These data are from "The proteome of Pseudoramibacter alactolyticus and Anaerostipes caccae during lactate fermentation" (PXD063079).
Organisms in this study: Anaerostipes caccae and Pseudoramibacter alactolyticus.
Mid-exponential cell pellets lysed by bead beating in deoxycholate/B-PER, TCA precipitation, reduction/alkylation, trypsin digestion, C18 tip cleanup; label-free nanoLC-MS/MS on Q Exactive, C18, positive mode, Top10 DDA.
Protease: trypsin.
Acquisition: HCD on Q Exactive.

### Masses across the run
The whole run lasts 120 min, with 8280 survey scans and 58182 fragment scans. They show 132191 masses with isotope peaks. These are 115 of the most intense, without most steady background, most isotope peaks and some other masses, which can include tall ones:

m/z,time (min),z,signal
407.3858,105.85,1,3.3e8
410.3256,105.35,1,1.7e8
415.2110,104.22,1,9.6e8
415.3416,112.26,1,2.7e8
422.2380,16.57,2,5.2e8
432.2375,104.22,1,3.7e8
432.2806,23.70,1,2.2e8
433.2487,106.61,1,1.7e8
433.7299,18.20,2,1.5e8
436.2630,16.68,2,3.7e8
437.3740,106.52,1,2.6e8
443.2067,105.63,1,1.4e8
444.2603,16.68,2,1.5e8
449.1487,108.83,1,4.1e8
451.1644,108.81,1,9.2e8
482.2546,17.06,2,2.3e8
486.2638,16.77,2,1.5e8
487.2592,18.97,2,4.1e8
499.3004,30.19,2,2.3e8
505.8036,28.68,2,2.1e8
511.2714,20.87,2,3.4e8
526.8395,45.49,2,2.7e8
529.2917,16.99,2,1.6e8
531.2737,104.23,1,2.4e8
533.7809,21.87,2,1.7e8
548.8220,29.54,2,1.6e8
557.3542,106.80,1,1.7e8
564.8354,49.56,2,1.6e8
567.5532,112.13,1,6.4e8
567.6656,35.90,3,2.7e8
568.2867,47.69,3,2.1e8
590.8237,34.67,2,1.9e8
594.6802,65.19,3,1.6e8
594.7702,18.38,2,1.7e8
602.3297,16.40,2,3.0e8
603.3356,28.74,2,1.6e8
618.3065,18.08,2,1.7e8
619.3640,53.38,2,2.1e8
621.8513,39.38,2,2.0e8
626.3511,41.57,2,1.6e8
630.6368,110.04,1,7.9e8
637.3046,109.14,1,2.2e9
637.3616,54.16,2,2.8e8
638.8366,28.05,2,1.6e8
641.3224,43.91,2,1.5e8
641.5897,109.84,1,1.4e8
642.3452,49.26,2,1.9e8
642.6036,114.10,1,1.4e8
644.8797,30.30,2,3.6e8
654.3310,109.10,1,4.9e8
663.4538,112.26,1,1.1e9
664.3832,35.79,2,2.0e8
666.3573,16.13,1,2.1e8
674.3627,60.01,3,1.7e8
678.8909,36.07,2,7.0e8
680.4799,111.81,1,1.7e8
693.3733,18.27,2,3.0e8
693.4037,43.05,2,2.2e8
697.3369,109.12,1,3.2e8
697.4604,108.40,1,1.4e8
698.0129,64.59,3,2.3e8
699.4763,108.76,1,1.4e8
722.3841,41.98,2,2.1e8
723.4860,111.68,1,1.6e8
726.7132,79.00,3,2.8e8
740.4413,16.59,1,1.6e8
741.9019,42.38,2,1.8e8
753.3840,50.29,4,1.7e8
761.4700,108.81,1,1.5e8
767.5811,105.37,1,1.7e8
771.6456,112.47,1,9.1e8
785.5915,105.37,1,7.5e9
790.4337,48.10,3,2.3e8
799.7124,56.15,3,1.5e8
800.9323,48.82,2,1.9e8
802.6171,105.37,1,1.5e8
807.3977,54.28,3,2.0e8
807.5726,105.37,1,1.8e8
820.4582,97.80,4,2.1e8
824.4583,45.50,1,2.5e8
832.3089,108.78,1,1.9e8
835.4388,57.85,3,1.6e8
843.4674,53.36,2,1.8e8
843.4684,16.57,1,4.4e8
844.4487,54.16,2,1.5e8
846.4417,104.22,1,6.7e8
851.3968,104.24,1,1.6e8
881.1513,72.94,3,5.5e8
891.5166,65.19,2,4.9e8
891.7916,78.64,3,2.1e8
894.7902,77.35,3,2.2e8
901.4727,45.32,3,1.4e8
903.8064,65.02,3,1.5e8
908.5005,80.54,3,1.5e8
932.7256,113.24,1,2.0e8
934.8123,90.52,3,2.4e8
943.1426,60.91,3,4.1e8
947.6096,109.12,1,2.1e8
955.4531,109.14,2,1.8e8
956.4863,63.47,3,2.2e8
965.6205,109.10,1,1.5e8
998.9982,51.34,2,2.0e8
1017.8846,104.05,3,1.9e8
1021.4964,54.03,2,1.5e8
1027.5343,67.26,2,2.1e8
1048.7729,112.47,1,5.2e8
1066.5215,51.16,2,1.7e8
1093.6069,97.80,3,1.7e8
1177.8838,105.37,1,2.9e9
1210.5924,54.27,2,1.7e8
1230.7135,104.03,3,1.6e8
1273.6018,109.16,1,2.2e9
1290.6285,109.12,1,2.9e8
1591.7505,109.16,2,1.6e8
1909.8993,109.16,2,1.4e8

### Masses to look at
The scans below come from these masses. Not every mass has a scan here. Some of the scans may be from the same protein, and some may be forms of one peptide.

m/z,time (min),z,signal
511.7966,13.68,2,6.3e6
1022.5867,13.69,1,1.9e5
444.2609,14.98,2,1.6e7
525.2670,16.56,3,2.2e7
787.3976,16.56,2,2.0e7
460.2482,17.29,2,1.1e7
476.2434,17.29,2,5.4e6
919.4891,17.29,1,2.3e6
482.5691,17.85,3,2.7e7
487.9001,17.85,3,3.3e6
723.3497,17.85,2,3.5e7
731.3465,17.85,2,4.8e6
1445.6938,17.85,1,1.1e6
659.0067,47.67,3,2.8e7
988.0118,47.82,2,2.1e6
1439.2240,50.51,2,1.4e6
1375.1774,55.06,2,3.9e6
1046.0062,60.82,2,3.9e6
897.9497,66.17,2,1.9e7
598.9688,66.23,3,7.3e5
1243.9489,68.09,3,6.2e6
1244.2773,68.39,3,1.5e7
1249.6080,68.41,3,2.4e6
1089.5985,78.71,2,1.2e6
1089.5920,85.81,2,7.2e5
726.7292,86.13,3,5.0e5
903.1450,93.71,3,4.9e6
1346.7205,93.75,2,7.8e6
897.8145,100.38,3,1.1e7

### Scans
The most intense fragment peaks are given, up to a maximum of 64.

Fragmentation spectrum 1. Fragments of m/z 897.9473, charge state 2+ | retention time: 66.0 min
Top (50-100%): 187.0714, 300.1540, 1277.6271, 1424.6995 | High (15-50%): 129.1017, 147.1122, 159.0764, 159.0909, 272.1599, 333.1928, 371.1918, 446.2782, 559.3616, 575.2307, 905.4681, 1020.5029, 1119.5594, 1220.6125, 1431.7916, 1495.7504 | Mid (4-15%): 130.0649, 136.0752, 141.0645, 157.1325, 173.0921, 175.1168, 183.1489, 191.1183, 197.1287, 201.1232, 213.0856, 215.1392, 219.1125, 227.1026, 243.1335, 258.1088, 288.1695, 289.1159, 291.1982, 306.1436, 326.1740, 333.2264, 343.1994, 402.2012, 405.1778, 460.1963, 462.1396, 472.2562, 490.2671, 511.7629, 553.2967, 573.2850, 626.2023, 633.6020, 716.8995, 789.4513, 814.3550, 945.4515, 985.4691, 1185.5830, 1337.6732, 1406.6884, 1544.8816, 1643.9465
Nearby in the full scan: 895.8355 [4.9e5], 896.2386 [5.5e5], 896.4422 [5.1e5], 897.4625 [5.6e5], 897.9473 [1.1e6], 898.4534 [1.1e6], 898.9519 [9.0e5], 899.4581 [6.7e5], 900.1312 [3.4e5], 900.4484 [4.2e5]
Matches:
1. GELAFGTVDC[Carbamidomethyl]WLLWK - secure
Peak identities: y1-H2O (129.1017), y1 (147.1122), a2 (159.0764), imm(W) (159.0909), b2 (187.0714), AF-CO internal (191.1183), TV internal (201.1232), EL-CO internal (215.1392), AF internal (219.1125), EL internal (243.1335), a3 (272.1599), b3 (300.1540), FGT internal (306.1436), y2 (333.1928), a4 (343.1994), b4 (371.1918), y3 (446.2782), y4 (559.3616), C[Carbamidomethyl]WLL internal (573.2850), DC[Carbamidomethyl]WL internal (575.2307), y6 (905.4681), y7 (1020.5029), y8 (1119.5594), y9 (1220.6125), y10 (1277.6271), y11-H2O (1406.6884), y11 (1424.6995), y12 (1495.7504)

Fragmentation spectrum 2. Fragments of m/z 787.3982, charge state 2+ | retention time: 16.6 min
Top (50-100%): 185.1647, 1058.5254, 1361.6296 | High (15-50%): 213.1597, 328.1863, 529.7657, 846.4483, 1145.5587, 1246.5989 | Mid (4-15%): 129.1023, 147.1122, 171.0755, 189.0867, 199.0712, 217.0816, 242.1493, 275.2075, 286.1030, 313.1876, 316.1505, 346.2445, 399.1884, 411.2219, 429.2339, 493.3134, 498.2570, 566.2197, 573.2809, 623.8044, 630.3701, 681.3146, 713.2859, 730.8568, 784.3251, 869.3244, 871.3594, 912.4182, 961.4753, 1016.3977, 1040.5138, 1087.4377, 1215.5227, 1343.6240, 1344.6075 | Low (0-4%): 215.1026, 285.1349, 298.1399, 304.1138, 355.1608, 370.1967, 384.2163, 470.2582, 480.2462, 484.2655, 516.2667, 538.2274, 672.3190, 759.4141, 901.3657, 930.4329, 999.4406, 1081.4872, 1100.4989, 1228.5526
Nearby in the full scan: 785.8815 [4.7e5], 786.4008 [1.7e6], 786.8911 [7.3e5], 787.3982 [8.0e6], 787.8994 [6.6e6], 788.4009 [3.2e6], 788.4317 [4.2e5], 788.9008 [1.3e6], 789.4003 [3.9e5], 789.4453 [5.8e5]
Matches:
1. LVDTSPDSEHFAKK - secure
Peak identities: y1-H2O (129.1023), y1 (147.1122), TS-H2O internal (171.0755), a2 (185.1647), TS internal (189.0867), DT-H2O internal (199.0712), b2 (213.1597), VD internal (215.1026), DT internal (217.0816), y2 (275.2075), HF internal (285.1349), DTS-H2O internal (286.1030), VDT-H2O internal (298.1399), DTS internal (304.1138), VDT internal (316.1505), b3 (328.1863), y3 (346.2445), b4-H2O (411.2219), b4 (429.2339), HFAK internal (484.2655), y4 (493.3134), b5-H2O (498.2570), b5 (516.2667), y9^2 (529.7657), PDSEH internal (566.2197), y10^2 (573.2809), y11^2 (623.8044), y5 (630.3701), y12-H2O^2 (672.3190), y12^2 (681.3146), PDSEHF internal (713.2859), y13^2 (730.8568), y6 (759.4141), y7 (846.4483), y8 (961.4753), y9-H2O (1040.5138), y9 (1058.5254), b10 (1081.4872), y10 (1145.5587), b11 (1228.5526), y11 (1246.5989), y12-H2O (1343.6240), y12-NH3 (1344.6075), y12 (1361.6296)

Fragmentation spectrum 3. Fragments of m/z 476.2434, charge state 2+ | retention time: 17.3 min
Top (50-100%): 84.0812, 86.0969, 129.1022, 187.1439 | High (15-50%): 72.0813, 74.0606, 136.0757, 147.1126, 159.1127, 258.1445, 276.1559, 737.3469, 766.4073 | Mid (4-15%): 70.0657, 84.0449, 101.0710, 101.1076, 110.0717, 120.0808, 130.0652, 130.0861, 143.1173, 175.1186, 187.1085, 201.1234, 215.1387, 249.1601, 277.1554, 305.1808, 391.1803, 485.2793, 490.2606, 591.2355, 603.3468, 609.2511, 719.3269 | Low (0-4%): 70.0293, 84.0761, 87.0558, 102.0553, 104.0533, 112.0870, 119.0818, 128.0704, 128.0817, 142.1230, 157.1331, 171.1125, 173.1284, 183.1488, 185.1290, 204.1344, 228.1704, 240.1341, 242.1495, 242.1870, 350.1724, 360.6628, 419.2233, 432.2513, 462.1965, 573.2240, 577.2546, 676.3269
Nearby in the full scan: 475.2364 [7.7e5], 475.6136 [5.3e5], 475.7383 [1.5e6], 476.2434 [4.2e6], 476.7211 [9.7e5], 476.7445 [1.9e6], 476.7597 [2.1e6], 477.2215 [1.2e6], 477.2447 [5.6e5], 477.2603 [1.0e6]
Matches:
1. TLKW[Dioxidation]DEK - probable
Peak identities: a1 (74.0606), imm(E-H2O) (84.0449), imm(K-NH3) (84.0812), imm(L/I) (86.0969), imm(K) (101.1076), imm(E) (102.0553), y1-H2O (129.1022), y1-NH3 (130.0861), y1 (147.1126), a2 (187.1439), b2 (215.1387), y2-H2O (258.1445), y2 (276.1559), y5-NH3^2 (360.6628), y3 (391.1803), KW[Dioxidation]D internal (462.1965), y4-H2O (591.2355), y4 (609.2511), b5 (676.3269), y5-H2O (719.3269), y5 (737.3469)

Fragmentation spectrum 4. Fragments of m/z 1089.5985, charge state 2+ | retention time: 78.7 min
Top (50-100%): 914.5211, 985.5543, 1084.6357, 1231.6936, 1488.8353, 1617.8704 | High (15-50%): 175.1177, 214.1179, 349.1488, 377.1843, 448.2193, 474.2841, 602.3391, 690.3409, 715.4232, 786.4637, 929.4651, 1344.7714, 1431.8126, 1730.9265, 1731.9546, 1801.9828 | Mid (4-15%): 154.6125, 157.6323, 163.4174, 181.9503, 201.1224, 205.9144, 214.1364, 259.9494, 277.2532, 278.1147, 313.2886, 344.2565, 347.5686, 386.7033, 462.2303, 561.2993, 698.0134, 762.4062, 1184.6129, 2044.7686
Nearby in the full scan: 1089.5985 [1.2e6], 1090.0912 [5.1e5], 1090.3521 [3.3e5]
Matches:
1. VNYALEGSIFVAGAAIQWLR - probable
Peak identities: y1 (175.1177), SI internal (201.1224), b2 (214.1179), NY internal (278.1147), NYA internal (349.1488), b3 (377.1843), b4 (448.2193), NYAL internal (462.2303), y3 (474.2841), b5 (561.2993), y4 (602.3391), b6 (690.3409), y5 (715.4232), y6 (786.4637), y8 (914.5211), b9-H2O (929.4651), y9 (985.5543), y10 (1084.6357), y11 (1231.6936), y12 (1344.7714), y13 (1431.8126), y14 (1488.8353), y15 (1617.8704), y16 (1730.9265), y17 (1801.9828)

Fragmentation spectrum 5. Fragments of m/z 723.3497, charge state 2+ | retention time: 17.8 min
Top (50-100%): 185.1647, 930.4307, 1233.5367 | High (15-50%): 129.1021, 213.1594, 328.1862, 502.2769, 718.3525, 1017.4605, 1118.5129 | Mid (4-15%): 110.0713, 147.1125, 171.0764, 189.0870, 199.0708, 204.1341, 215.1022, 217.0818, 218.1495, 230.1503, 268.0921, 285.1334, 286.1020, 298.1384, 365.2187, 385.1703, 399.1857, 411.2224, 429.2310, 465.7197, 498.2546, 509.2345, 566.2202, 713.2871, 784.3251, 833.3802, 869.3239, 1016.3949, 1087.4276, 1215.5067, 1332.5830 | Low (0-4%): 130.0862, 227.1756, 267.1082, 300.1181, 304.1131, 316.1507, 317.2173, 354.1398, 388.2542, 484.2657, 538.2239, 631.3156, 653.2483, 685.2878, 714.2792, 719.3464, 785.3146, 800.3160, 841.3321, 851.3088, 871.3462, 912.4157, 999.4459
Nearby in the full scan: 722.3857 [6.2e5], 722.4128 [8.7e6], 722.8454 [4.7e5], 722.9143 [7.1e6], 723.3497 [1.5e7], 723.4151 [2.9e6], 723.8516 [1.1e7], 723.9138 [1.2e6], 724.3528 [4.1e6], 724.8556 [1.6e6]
Compared with scan 2, the neutral mass is about 128.10 Da lighter. The peaks in common include scan 2's b2, b3, b4 and y1. Moved by the same mass: scan 2's y3 to 218.1495 (y2 here), y4 to 365.2187 (y3 here), y5 to 502.2769 (y4 here), y6 to 631.3156 (y5 here), y7 to 718.3525 (y6 here).
Matches:
1. LVDTSPDSEHFAK - secure
Peak identities: imm(H) (110.0713), y1-H2O (129.1021), y1-NH3 (130.0862), y1 (147.1125), TS-H2O internal (171.0764), a2 (185.1647), TS internal (189.0870), DT-H2O internal (199.0708), b2 (213.1594), VD internal (215.1022), DT internal (217.0818), y2 (218.1495), EH internal (267.1082), HF internal (285.1334), DTS-H2O internal (286.1020), VDT-H2O internal (298.1384), SPD internal (300.1181), DTS internal (304.1131), VDT internal (316.1507), b3 (328.1862), SEH internal (354.1398), y3 (365.2187), b4-H2O (411.2224), b4 (429.2310), y8^2 (465.7197), y4-H2O (484.2657), b5-H2O (498.2546), y4 (502.2769), y9^2 (509.2345), PDSEH internal (566.2202), y5 (631.3156), PDSEHF internal (713.2871), y6 (718.3525), y7 (833.3802), y8-H2O (912.4157), y8 (930.4307), y9-H2O (999.4459), y9 (1017.4605), y10 (1118.5129), y11 (1233.5367)

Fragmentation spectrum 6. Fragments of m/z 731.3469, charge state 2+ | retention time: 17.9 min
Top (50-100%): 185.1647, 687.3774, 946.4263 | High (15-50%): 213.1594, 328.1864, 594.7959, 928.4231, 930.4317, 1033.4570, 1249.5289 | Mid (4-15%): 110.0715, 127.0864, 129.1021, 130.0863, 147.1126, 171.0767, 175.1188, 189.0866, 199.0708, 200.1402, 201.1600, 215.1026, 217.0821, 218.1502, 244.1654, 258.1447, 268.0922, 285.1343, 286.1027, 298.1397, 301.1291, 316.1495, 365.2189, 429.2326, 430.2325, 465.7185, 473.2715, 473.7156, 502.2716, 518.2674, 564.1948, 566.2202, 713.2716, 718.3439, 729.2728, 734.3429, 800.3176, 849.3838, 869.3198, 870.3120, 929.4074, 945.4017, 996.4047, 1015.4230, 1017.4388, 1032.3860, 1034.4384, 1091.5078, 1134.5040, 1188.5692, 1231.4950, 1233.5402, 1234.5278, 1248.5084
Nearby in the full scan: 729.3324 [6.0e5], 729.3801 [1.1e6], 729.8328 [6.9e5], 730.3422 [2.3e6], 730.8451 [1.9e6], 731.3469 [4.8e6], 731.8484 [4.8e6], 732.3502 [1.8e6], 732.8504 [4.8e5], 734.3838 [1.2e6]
Relative to scan 5, this peptide measures about 15.99 Da heavier. Shared peaks include scan 5's b2, b3, b4, y1, y2 and y3. Moved by the same mass, divided by the ion's charge: that scan's y4 to 518.2674, y6 to 734.3429, y8 to 946.4263, y8^2 to 473.7156, y9 to 1033.4570.
Matches:
1. LVDTSPDSEH[Oxidation]FAK - favoured
2. LVDTSP[Oxidation]DSEHFAK - outside chance
The site of the modification is ambiguous.
Peak identities (best match): imm(H) (110.0715), y1-H2O (129.1021), y1-NH3 (130.0863), y1 (147.1126), TS-H2O internal (171.0767), a2 (185.1647), TS internal (189.0866), DT-H2O internal (199.0708), y2-H2O (200.1402), b2 (213.1594), VD internal (215.1026), DT internal (217.0821), y2 (218.1502), VDT-H2O internal (298.1397), H[Oxidation]F internal (301.1291), VDT internal (316.1495), b3 (328.1864), y3 (365.2189), b4 (429.2326), y8^2 (473.7156), y4 (518.2674), y6 (734.3429), y8-H2O (928.4231), y8-NH3 (929.4074), y8 (946.4263), y9 (1033.4570), y10 (1134.5040), y11 (1249.5289)

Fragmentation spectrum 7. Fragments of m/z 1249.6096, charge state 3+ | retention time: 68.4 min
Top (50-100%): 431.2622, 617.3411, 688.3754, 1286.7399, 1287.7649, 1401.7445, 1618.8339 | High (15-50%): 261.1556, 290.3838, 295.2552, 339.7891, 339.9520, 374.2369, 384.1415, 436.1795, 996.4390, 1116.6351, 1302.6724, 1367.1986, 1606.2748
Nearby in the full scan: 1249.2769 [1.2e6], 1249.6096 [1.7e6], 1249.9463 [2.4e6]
Matches:
1. NTYGTGC[Carbamidomethyl]FLLM[Oxidation]NTGEEPVKSEN[Deamidated]GLLTTIAWGLGGK selected as M+1 - uncertain
Peak identities: y3 (261.1556), y4 (374.2369), y5 (431.2622), b4 (436.1795), y6 (617.3411), y7 (688.3754), b9-H2O (996.4390), y11 (1116.6351), y13 (1286.7399)

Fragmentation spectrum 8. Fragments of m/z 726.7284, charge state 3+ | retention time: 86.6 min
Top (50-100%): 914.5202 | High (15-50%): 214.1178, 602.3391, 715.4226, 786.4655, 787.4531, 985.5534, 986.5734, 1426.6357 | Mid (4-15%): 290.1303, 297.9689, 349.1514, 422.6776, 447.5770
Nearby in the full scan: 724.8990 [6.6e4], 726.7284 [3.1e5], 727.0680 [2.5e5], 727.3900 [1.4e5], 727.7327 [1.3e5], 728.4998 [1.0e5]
Same neutral mass as scan 4, at another charge, but 8 min later. Shared peaks include scan 4's b2, y4, y5, y6, y8 and y9.
Matches:
1. VNYALEGSIFVAGAAIQWLR - probable
Peak identities: b2 (214.1178), NYA internal (349.1514), y4 (602.3391), y5 (715.4226), y6 (786.4655), y8 (914.5202), y9 (985.5534)

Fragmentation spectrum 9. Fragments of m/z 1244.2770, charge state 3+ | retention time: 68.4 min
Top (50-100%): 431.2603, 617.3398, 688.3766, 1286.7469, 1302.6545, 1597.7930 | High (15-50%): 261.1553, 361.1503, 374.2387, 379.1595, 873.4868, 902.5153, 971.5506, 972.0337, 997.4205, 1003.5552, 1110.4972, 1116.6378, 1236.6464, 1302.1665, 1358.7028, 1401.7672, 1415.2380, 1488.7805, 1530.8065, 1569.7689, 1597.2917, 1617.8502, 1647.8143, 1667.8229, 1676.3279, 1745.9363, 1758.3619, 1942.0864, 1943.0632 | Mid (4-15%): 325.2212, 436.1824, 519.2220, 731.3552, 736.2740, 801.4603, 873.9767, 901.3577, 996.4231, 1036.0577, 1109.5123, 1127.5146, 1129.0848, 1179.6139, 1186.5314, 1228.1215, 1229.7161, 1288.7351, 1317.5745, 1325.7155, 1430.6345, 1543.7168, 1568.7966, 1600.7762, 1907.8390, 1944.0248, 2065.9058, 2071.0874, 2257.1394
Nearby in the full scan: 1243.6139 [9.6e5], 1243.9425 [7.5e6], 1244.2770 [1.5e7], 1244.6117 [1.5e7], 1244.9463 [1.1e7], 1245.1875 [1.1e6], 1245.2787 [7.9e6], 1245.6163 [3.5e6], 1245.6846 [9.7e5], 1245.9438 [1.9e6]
Matches:
1. NTYGTGC[Carbamidomethyl]FLLMNTGEEPVKSEN[Deamidated]GLLTTIAWGLGGK selected as M+1 - probable
Peak identities: y3 (261.1553), PVK internal (325.2212), b3-H2O (361.1503), y4 (374.2387), b3 (379.1595), y5 (431.2603), b4 (436.1824), b5-H2O (519.2220), y6 (617.3398), y7 (688.3766), b7-H2O (736.2740), y8 (801.4603), y17^2 (873.4868), b8 (901.3577), y9 (902.5153), y19^2 (971.5506), b9-H2O (996.4231), b9-NH3 (997.4205), y10 (1003.5552), y20^2 (1036.0577), b10-H2O (1109.5123), b10-NH3 (1110.4972), y11 (1116.6378), b10 (1127.5146), y22^2 (1129.0848), y23^2 (1179.6139), y24-NH3^2 (1228.1215), y12 (1229.7161), y24^2 (1236.6464), y13 (1286.7469), y25^2 (1302.1665), y26^2 (1358.7028), y14 (1401.7672), y27^2 (1415.2380), y28^2 (1488.7805), y15 (1530.8065), y29^2 (1568.7966), y30^2 (1597.2917), y30^2 13C (1597.7930), y16 (1617.8502), y31^2 (1647.8143), y32-NH3^2 (1667.8229), y32^2 (1676.3279), y17 (1745.9363), y19 (1942.0864), y20 (2071.0874), y22 (2257.1394)

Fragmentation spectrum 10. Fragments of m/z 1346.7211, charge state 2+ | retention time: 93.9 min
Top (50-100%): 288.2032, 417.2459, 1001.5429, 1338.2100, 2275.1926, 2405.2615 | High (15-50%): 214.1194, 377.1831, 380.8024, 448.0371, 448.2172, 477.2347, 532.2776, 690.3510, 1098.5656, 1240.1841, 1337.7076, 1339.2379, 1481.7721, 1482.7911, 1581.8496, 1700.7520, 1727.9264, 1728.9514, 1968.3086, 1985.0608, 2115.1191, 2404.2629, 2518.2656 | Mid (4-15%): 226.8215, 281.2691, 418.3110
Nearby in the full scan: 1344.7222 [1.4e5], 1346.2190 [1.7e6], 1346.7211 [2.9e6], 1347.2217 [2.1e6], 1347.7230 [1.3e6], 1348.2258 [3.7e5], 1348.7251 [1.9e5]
Matches:
1. VNYALEGSIFVAGAAIQWLRDELR selected as M+1 - probable
Peak identities: b2 (214.1194), y2 (288.2032), b3 (377.1831), y3 (417.2459), b4 (448.2172), YALE internal (477.2347), y4 (532.2776), b6 (690.3510), y18^2 (1001.5429), y8-NH3 (1098.5656), p-NH3^2 (1337.7076), p-NH3^2 13C (1338.2100), y13-NH3 (1481.7721), y15-NH3 (1727.9264), y18-NH3 (1985.0608), b21 (2275.1926), b22 (2404.2629), b22 13C (2405.2615)

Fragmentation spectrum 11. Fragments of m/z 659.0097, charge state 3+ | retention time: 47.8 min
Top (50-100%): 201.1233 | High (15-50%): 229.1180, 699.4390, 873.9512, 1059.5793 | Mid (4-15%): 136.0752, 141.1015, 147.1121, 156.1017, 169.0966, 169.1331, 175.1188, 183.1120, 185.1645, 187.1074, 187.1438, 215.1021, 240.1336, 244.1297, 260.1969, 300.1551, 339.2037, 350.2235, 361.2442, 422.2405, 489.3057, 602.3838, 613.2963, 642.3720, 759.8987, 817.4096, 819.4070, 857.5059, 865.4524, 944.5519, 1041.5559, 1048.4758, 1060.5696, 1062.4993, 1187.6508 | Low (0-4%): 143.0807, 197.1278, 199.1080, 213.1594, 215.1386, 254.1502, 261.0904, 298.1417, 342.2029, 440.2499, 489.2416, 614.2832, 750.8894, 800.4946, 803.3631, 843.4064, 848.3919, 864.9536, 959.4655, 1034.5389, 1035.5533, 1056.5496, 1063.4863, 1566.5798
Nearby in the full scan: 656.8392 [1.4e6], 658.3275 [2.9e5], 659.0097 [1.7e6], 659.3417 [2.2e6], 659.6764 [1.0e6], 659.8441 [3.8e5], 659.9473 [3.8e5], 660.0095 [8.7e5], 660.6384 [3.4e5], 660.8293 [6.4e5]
Matches:
1. DILDAMEKDSGTPLQTLK - secure
Peak identities: y1 (147.1121), TL-CO internal (187.1438), TL-H2O internal (197.1278), TP internal (199.1080), a2 (201.1233), TL internal (215.1386), b2 (229.1180), KD internal (244.1297), y2 (260.1969), ME internal (261.0904), LDA internal (300.1551), PLQ internal (339.2037), b3 (342.2029), y6^2 (350.2235), y3 (361.2442), TPLQ internal (440.2499), y4 (489.3057), y5 (602.3838), y6 (699.4390), y14-H2O^2 (750.8894), y14^2 (759.8987), y7 (800.4946), y15^2 (817.4096), y8 (857.5059), y16-H2O^2 (864.9536), y16-NH3^2 (865.4524), y16^2 (873.9512), y9 (944.5519), y10-H2O (1041.5559), y10 (1059.5793), y11 (1187.6508)

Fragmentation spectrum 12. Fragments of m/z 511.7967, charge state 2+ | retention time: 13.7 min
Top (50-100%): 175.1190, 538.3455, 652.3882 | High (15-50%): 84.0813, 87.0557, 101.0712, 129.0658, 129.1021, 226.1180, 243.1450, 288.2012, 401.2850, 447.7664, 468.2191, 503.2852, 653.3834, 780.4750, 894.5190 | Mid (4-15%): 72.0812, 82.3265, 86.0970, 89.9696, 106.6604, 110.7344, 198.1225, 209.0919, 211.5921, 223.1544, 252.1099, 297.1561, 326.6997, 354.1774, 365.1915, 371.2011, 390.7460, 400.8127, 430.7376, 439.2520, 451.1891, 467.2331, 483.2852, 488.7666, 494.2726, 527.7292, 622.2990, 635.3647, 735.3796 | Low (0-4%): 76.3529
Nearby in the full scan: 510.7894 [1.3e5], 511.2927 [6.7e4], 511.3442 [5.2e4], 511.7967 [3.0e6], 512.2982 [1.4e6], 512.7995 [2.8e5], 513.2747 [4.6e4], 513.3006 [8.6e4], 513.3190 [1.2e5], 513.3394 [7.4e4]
Matches:
1. GANKNHIIR - secure
Peak identities: imm(K-NH3) (84.0813), imm(L/I) (86.0970), imm(N) (87.0557), a2 (101.0712), b2 (129.0658), y1 (175.1190), NK internal (243.1450), NH internal (252.1099), y2 (288.2012), y5^2 (326.6997), b4-NH3 (354.1774), NHI internal (365.1915), b4 (371.2011), y6^2 (390.7460), y3 (401.2850), y7-NH3^2 (439.2520), y7^2 (447.7664), b5-H2O (467.2331), b5-NH3 (468.2191), y8^2 (483.2852), p-NH3^2 (503.2852), y4 (538.3455), b6 (622.2990), y5-NH3 (635.3647), y5 (652.3882), b7 (735.3796), y6 (780.4750), y7 (894.5190)

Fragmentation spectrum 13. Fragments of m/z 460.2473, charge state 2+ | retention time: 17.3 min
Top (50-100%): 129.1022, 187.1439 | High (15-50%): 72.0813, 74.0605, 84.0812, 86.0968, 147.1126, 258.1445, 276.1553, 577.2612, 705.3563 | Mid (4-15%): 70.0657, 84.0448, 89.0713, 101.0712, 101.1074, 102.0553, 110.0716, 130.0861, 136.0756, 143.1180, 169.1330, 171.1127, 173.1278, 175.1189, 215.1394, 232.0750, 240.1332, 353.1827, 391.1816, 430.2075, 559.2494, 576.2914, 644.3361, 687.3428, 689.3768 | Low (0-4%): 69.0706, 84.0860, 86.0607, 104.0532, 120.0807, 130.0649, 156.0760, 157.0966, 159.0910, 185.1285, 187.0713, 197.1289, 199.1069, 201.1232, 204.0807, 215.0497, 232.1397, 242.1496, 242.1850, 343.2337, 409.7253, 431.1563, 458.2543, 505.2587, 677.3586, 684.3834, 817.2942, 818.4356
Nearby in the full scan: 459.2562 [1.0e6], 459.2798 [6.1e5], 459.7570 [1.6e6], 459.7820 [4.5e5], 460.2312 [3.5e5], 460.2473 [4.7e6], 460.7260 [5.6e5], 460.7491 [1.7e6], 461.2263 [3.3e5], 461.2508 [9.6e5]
Compared with scan 3, the neutral mass is about 31.99 Da lighter. Recurring here: scan 3's b2, y1, y2 and y3. Shifted by that mass: that scan's b5 to 644.3361, y4 to 577.2612, y5 to 705.3563.
Matches:
1. TLKWDEK - secure
Peak identities: a1 (74.0605), imm(E-H2O) (84.0448), imm(K-NH3) (84.0812), imm(L/I) (86.0968), imm(K) (101.1074), imm(E) (102.0553), y1-H2O (129.1022), y1-NH3 (130.0861), y1 (147.1126), imm(W) (159.0910), a2 (187.1439), b2-H2O (197.1289), b2 (215.1394), LK internal (242.1850), y2-H2O (258.1445), y2 (276.1553), b3 (343.2337), y5^2 (353.1827), y3 (391.1816), y6^2 (409.7253), KWD internal (430.2075), WDE internal (431.1563), y4-H2O (559.2494), y4 (577.2612), b5 (644.3361), y5-H2O (687.3428), y5 (705.3563), y6 (818.4356)

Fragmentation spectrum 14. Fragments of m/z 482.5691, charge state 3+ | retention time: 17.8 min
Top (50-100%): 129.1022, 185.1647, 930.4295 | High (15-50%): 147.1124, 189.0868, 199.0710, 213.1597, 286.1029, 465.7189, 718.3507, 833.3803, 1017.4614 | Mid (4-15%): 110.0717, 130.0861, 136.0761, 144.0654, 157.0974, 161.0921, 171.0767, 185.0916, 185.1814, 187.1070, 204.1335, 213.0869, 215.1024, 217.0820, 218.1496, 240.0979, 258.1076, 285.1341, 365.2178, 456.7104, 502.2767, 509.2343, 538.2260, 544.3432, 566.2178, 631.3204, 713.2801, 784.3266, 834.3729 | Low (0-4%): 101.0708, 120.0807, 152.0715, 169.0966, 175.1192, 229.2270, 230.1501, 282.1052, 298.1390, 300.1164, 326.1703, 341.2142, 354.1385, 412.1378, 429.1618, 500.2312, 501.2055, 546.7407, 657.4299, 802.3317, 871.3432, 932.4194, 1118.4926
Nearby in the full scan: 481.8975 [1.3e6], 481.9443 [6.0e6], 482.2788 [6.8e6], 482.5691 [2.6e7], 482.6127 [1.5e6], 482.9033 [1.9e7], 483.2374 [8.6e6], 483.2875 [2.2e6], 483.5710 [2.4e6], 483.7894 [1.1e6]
Same neutral mass as scan 5, at another charge and at about the same time. The peaks in common include that scan's y4, y5, y6, y7, y8, y8^2, y9 and y9^2.
Matches:
1. LVDTSPDSEHFAK - secure
Peak identities: imm(H) (110.0717), imm(F) (120.0807), y1-H2O (129.1022), y1-NH3 (130.0861), y1 (147.1124), SP-CO internal (157.0974), TS-CO internal (161.0921), TS-H2O internal (171.0767), SP internal (185.0916), a2 (185.1647), VD-CO internal (187.1070), TS internal (189.0868), DT-H2O internal (199.0710), PD internal (213.0869), b2 (213.1597), VD internal (215.1024), DT internal (217.0820), y2 (218.1496), HF internal (285.1341), SPD internal (300.1164), SEH internal (354.1385), y3 (365.2178), PDSE internal (429.1618), y8-H2O^2 (456.7104), y8^2 (465.7189), y9-H2O^2 (500.2312), SEHF internal (501.2055), y4 (502.2767), y9^2 (509.2343), PDSEH internal (566.2178), y5 (631.3204), y6 (718.3507), y7 (833.3803), y8 (930.4295), y9 (1017.4614)

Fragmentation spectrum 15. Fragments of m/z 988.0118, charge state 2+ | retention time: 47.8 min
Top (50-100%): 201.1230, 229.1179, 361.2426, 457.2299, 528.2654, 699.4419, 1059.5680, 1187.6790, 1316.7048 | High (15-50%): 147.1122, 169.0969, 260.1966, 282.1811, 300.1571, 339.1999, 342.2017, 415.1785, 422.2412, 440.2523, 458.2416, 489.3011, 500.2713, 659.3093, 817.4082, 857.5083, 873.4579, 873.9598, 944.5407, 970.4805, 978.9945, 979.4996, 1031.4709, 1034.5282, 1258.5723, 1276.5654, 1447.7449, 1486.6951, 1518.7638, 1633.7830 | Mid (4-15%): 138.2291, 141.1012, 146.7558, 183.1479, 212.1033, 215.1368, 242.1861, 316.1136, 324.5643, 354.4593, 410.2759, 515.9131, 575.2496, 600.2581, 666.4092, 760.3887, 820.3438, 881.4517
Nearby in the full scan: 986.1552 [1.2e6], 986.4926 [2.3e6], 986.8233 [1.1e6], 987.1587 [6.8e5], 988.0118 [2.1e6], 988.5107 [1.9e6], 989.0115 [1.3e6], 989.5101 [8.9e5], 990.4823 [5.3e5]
The same neutral mass as scan 11, in a different charge state and at about the same time. Recurring here: that scan's y3, y4, y6, y8, y9, y10, y15^2 and y16^2.
Matches:
1. DILDAMEKDSGTPLQTLK - secure
Peak identities: y1 (147.1122), a2 (201.1230), TL internal (215.1368), b2 (229.1179), y2-H2O (242.1861), y2 (260.1966), LDA internal (300.1571), PLQ internal (339.1999), b3 (342.2017), y3 (361.2426), TPLQ internal (440.2523), b4 (457.2299), y4 (489.3011), a5 (500.2713), b5 (528.2654), b6 (659.3093), y6 (699.4419), y15^2 (817.4082), y8 (857.5083), y16^2 (873.9598), y9 (944.5407), p-H2O^2 (978.9945), p-NH3^2 (979.4996), b9 (1031.4709), y10 (1059.5680), b12-H2O (1258.5723), b12 (1276.5654), y12 (1316.7048), y13 (1447.7449), b14 (1486.6951), y14 (1518.7638)

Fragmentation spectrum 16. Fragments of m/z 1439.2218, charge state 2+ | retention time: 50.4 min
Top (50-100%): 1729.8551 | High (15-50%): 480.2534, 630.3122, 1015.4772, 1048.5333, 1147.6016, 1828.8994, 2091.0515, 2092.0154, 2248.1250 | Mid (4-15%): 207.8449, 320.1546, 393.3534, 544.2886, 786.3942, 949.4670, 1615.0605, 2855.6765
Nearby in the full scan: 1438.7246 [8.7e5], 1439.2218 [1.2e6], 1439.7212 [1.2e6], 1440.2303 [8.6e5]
Matches:
1. KVADTN[Deamidated]GVYVVPAFTGLGAPHWDAYAR selected as M+1 - probable
Peak identities: y4 (480.2534), b6 (630.3122), b8 (786.3942), b9 (949.4670), y8 (1015.4772), b10 (1048.5333), b11 (1147.6016), y16 (1729.8551), y17 (1828.8994), y19 (2091.0515)

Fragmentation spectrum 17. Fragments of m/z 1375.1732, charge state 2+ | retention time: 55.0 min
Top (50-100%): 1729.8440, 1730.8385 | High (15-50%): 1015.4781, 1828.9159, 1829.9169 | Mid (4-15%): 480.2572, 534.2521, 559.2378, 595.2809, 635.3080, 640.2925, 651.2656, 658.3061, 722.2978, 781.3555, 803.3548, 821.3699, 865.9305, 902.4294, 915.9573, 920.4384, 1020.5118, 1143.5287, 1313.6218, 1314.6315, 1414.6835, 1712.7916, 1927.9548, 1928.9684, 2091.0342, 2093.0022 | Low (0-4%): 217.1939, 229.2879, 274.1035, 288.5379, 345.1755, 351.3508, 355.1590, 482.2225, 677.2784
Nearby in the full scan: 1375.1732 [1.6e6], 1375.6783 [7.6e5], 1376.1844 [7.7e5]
Matches:
1. VADTN[Deamidated]GVYVVPAFTGLGAPHWDAYAR selected as M+1 - probable
Peak identities: TN[Deamidated]G internal (274.1035), y4 (480.2572), b6 (559.2378), y5 (595.2809), b7-H2O (640.2925), b7 (658.3061), y6 (781.3555), b8-H2O (803.3548), b8 (821.3699), b9-H2O (902.4294), b9 (920.4384), y8 (1015.4781), y10 (1143.5287), y12 (1313.6218), y12 13C (1314.6315), y13 (1414.6835), y16-NH3 (1712.7916), y16 (1729.8440), y16 13C (1730.8385), y17 (1828.9159), y17 13C (1829.9169), y18 (1927.9548), y18 13C (1928.9684), y19 (2091.0342)

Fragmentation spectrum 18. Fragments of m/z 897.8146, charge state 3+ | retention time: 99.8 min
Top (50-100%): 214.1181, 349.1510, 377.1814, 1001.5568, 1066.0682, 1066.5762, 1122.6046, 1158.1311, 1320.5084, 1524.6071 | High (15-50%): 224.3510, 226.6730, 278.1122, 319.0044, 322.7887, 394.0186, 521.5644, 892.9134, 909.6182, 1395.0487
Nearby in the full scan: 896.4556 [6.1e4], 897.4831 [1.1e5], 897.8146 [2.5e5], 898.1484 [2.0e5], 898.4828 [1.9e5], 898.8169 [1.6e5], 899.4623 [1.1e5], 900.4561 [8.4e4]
Matches:
1. VNYALEGSIFVAGAAIQWLRDELR - uncertain
Peak identities: b2 (214.1181), NY internal (278.1122), NYA internal (349.1510), b3 (377.1814), y18^2 (1001.5568), y19^2 (1066.0682), y19^2 13C (1066.5762), y20^2 (1122.6046), y21^2 (1158.1311)

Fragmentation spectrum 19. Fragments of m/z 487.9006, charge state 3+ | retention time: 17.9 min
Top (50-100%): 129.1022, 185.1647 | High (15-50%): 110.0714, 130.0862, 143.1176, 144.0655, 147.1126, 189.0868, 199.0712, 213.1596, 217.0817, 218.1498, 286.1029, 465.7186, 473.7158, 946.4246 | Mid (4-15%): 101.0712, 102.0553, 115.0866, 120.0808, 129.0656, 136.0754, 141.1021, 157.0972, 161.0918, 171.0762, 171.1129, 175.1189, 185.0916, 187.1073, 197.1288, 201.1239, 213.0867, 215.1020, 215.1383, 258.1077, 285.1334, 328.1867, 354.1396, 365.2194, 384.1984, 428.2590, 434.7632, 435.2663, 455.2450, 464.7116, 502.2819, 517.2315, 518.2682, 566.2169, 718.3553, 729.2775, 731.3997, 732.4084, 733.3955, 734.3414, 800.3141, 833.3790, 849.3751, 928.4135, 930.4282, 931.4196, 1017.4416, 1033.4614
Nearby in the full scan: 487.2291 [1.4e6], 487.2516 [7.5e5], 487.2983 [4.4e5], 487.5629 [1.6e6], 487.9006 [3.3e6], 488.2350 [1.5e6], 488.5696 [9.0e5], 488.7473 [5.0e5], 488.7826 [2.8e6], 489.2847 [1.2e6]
Compared with scan 14, this peptide measures about 15.99 Da heavier. The peaks in common include that scan's b2, y1, y2 and y3. Shifted by that mass, divided by the ion's charge: that scan's y4 to 518.2682, y6 to 734.3414, y7 to 849.3751, y8 to 946.4246, y8^2 to 473.7158.
Matches:
1. LVDTSPDSEH[Oxidation]FAK - uncertain
2. LVDTSP[Oxidation]DSEHFAK - outside chance
The site of the modification is ambiguous.
Peak identities (best match): imm(E) (102.0553), imm(H) (110.0714), imm(F) (120.0808), y1-H2O (129.1022), y1-NH3 (130.0862), y1 (147.1126), SP-CO internal (157.0972), TS-CO internal (161.0918), TS-H2O internal (171.0762), SP internal (185.0916), a2 (185.1647), VD-CO internal (187.1073), TS internal (189.0868), DT-H2O internal (199.0712), y2-NH3 (201.1239), PD internal (213.0867), b2 (213.1596), VD internal (215.1020), DT internal (217.0817), y2 (218.1498), b3 (328.1867), y3 (365.2194), y8-H2O^2 (464.7116), y8^2 (473.7158), y9^2 (517.2315), y4 (518.2682), y6 (734.3414), y7 (849.3751), y8-H2O (928.4135), y8 (946.4246), y9 (1033.4614)

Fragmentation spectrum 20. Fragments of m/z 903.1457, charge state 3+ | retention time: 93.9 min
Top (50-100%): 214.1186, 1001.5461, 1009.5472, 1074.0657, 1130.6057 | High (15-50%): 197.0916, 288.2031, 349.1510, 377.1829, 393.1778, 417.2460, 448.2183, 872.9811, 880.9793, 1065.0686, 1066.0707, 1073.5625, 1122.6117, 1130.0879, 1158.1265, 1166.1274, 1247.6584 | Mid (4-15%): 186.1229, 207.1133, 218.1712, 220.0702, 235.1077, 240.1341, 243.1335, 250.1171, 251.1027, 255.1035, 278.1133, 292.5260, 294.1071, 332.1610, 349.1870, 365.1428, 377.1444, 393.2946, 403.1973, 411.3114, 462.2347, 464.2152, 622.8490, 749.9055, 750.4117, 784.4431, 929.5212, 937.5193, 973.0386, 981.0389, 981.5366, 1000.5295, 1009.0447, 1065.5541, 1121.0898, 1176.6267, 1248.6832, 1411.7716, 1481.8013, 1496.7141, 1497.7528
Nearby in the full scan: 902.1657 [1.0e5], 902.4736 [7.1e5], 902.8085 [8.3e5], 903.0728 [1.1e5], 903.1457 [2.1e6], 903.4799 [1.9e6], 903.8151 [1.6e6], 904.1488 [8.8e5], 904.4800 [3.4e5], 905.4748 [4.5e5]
Matches: no reliable match

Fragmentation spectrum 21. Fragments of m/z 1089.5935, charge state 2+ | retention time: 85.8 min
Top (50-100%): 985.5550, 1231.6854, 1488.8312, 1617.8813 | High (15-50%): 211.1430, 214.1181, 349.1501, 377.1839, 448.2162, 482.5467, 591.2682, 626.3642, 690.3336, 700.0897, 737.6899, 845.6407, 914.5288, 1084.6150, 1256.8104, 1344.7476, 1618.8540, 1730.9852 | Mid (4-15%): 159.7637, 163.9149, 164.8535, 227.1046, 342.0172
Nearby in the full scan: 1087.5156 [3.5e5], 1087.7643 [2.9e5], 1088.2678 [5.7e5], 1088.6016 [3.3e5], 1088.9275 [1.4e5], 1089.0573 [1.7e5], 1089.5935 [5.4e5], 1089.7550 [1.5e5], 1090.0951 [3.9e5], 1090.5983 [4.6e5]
Same neutral mass as scan 8, at another charge. Recurring here: scan 8's b2, y8 and y9.
Matches:
1. VNYALEGSIFVAGAAIQWLR - probable
Peak identities: b2 (214.1181), NYA internal (349.1501), b3 (377.1839), b4 (448.2162), b6 (690.3336), y8 (914.5288), y9 (985.5550), y10 (1084.6150), y11 (1231.6854), y14 (1488.8312), y15 (1617.8813), y16 (1730.9852)

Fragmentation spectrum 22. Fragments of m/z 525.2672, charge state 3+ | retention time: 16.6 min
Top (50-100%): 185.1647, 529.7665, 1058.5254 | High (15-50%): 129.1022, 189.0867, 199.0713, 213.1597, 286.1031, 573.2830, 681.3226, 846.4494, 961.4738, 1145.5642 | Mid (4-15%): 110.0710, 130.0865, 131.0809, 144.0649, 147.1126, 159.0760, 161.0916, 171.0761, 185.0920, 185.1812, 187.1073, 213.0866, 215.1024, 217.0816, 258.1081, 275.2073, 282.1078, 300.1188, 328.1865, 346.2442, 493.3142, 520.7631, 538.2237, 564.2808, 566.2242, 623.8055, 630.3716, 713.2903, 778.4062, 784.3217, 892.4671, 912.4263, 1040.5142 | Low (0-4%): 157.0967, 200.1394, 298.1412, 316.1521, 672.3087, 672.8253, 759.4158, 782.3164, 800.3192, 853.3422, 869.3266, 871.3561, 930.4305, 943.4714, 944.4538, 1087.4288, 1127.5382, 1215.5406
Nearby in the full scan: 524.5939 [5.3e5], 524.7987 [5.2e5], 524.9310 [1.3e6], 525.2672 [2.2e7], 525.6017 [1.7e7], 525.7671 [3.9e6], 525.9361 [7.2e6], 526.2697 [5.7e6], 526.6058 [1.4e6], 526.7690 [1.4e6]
Same neutral mass as scan 2, at another charge and at about the same time. The peaks in common include scan 2's y7, y8, y9, y9^2, y10, y10^2, y11^2 and y12^2.
Matches:
1. LVDTSPDSEHFAKK - secure
Peak identities: imm(H) (110.0710), y1-H2O (129.1022), y1-NH3 (130.0865), y1 (147.1126), SP-CO internal (157.0967), TS-CO internal (161.0916), TS-H2O internal (171.0761), SP internal (185.0920), a2 (185.1647), VD-CO internal (187.1073), TS internal (189.0867), DT-H2O internal (199.0713), AK internal (200.1394), PD internal (213.0866), b2 (213.1597), VD internal (215.1024), DT internal (217.0816), y2 (275.2073), SPD-H2O internal (282.1078), VDT-H2O internal (298.1412), SPD internal (300.1188), VDT internal (316.1521), b3 (328.1865), y3 (346.2442), y4 (493.3142), y9-H2O^2 (520.7631), y9^2 (529.7665), y10-H2O^2 (564.2808), PDSEH internal (566.2242), y10^2 (573.2830), y11^2 (623.8055), y5 (630.3716), y12-H2O^2 (672.3087), y12^2 (681.3226), PDSEHF internal (713.2903), y6 (759.4158), y7 (846.4494), y8-H2O (943.4714), y8-NH3 (944.4538), y8 (961.4738), y9-H2O (1040.5142), y9 (1058.5254), y10-H2O (1127.5382), y10 (1145.5642)

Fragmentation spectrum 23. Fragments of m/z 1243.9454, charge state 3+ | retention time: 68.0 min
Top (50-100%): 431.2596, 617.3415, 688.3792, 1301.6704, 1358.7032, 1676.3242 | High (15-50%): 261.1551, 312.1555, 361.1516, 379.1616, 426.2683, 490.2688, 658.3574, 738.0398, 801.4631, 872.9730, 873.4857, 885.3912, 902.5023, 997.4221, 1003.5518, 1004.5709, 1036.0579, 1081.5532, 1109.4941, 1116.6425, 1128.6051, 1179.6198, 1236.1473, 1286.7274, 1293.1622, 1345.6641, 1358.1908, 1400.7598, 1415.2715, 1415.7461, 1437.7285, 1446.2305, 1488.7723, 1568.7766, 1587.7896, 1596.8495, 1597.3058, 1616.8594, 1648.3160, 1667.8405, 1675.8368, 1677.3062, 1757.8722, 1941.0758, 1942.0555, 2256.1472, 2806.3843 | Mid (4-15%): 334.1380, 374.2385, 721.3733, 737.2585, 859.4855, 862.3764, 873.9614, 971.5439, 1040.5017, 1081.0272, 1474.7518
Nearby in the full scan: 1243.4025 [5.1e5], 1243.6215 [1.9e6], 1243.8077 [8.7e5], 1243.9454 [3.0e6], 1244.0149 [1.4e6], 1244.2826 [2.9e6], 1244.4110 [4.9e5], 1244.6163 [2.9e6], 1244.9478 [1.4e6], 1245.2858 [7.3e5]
Matches:
1. NTYGTGC[Carbamidomethyl]FLLMNTGEEPVKSEN[Deamidated]GLLTTIAWGLGGK - uncertain
2. NTYGTGC[Carbamidomethyl]FLLMN[Deamidated]TGEEPVKSENGLLTTIAWGLGGK - outside chance
The site of the modification is ambiguous.
Peak identities (best match): y3 (261.1551), b3-H2O (361.1516), y4 (374.2385), b3 (379.1616), y5 (431.2596), y6 (617.3415), y7 (688.3792), b7-NH3 (737.2585), y8 (801.4631), y17^2 (873.4857), y9 (902.5023), y19^2 (971.5439), b9-NH3 (997.4221), y10 (1003.5518), y20^2 (1036.0579), b10-H2O (1109.4941), y11 (1116.6425), y23^2 (1179.6198), y13 (1286.7274), y25-H2O^2 (1293.1622), y26^2 (1358.7032), y28^2 (1488.7723), y29^2 (1568.7766), y30^2 (1597.3058), y32-NH3^2 (1667.8405), y32^2 (1676.3242), y33^2 (1757.8722), y19 (1942.0555)

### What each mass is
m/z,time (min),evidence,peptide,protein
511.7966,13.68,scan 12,GANKNHIIR,glpK
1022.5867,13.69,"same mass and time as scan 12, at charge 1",GANKNHIIR,glpK
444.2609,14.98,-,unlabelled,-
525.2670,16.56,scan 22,LVDTSPDSEHFAKK,glpK
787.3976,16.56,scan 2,LVDTSPDSEHFAKK,glpK
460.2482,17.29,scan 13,TLKWDEK,glpK
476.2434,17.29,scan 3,TLKW[Dioxidation]DEK,glpK
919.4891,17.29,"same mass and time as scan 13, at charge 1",TLKWDEK,glpK
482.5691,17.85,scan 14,LVDTSPDSEHFAK,glpK
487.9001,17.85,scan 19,LVDTSPDSEH[Oxidation]FAK (uncertain),"glpK, if the peptide is right"
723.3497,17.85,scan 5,LVDTSPDSEHFAK,glpK
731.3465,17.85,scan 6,LVDTSPDSEH[Oxidation]FAK (uncertain),"glpK, if the peptide is right"
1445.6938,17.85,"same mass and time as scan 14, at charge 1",LVDTSPDSEHFAK,glpK
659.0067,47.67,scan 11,DILDAMEKDSGTPLQTLK,glpK
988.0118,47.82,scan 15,DILDAMEKDSGTPLQTLK,glpK
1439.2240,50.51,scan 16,KVADTN[Deamidated]GVYVVPAFTGLGAPHWDAYAR selected as M+1,glpK
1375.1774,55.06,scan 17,VADTN[Deamidated]GVYVVPAFTGLGAPHWDAYAR selected as M+1,glpK
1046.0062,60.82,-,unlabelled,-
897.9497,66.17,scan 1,GELAFGTVDC[Carbamidomethyl]WLLWK,glpK
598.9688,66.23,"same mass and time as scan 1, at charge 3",GELAFGTVDC[Carbamidomethyl]WLLWK,glpK
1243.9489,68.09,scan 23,NTYGTGC[Carbamidomethyl]FLLMNTGEEPVKSEN[Deamidated]GLLTTIAWGLGGK (uncertain),"glpK, if the peptide is right"
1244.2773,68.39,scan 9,NTYGTGC[Carbamidomethyl]FLLMNTGEEPVKSEN[Deamidated]GLLTTIAWGLGGK selected as M+1,glpK
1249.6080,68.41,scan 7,NTYGTGC[Carbamidomethyl]FLLM[Oxidation]NTGEEPVKSEN[Deamidated]GLLTTIAWGLGGK selected as M+1 (uncertain),"glpK, if the peptide is right"
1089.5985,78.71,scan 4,VNYALEGSIFVAGAAIQWLR,glpK
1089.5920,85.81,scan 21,VNYALEGSIFVAGAAIQWLR,glpK
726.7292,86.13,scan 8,VNYALEGSIFVAGAAIQWLR,glpK
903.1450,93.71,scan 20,unlabelled,-
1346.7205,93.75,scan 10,VNYALEGSIFVAGAAIQWLRDELR selected as M+1,glpK
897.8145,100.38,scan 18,VNYALEGSIFVAGAAIQWLRDELR (uncertain),"glpK, if the peptide is right"

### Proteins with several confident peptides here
- Scans 1, 2, 3, 4, 5, 8, 9, 10, 11, 12, 13, 14, 15, 16, 17, 21 and 22: 11 peptides of Glycerol kinase (glpK, E6MJW5). These scans cover residues 158-172, 196-202, 261-359, 368-376 and 388-405 of its 502 residues. Scans 6, 7, 18, 19 and 23 may belong here too.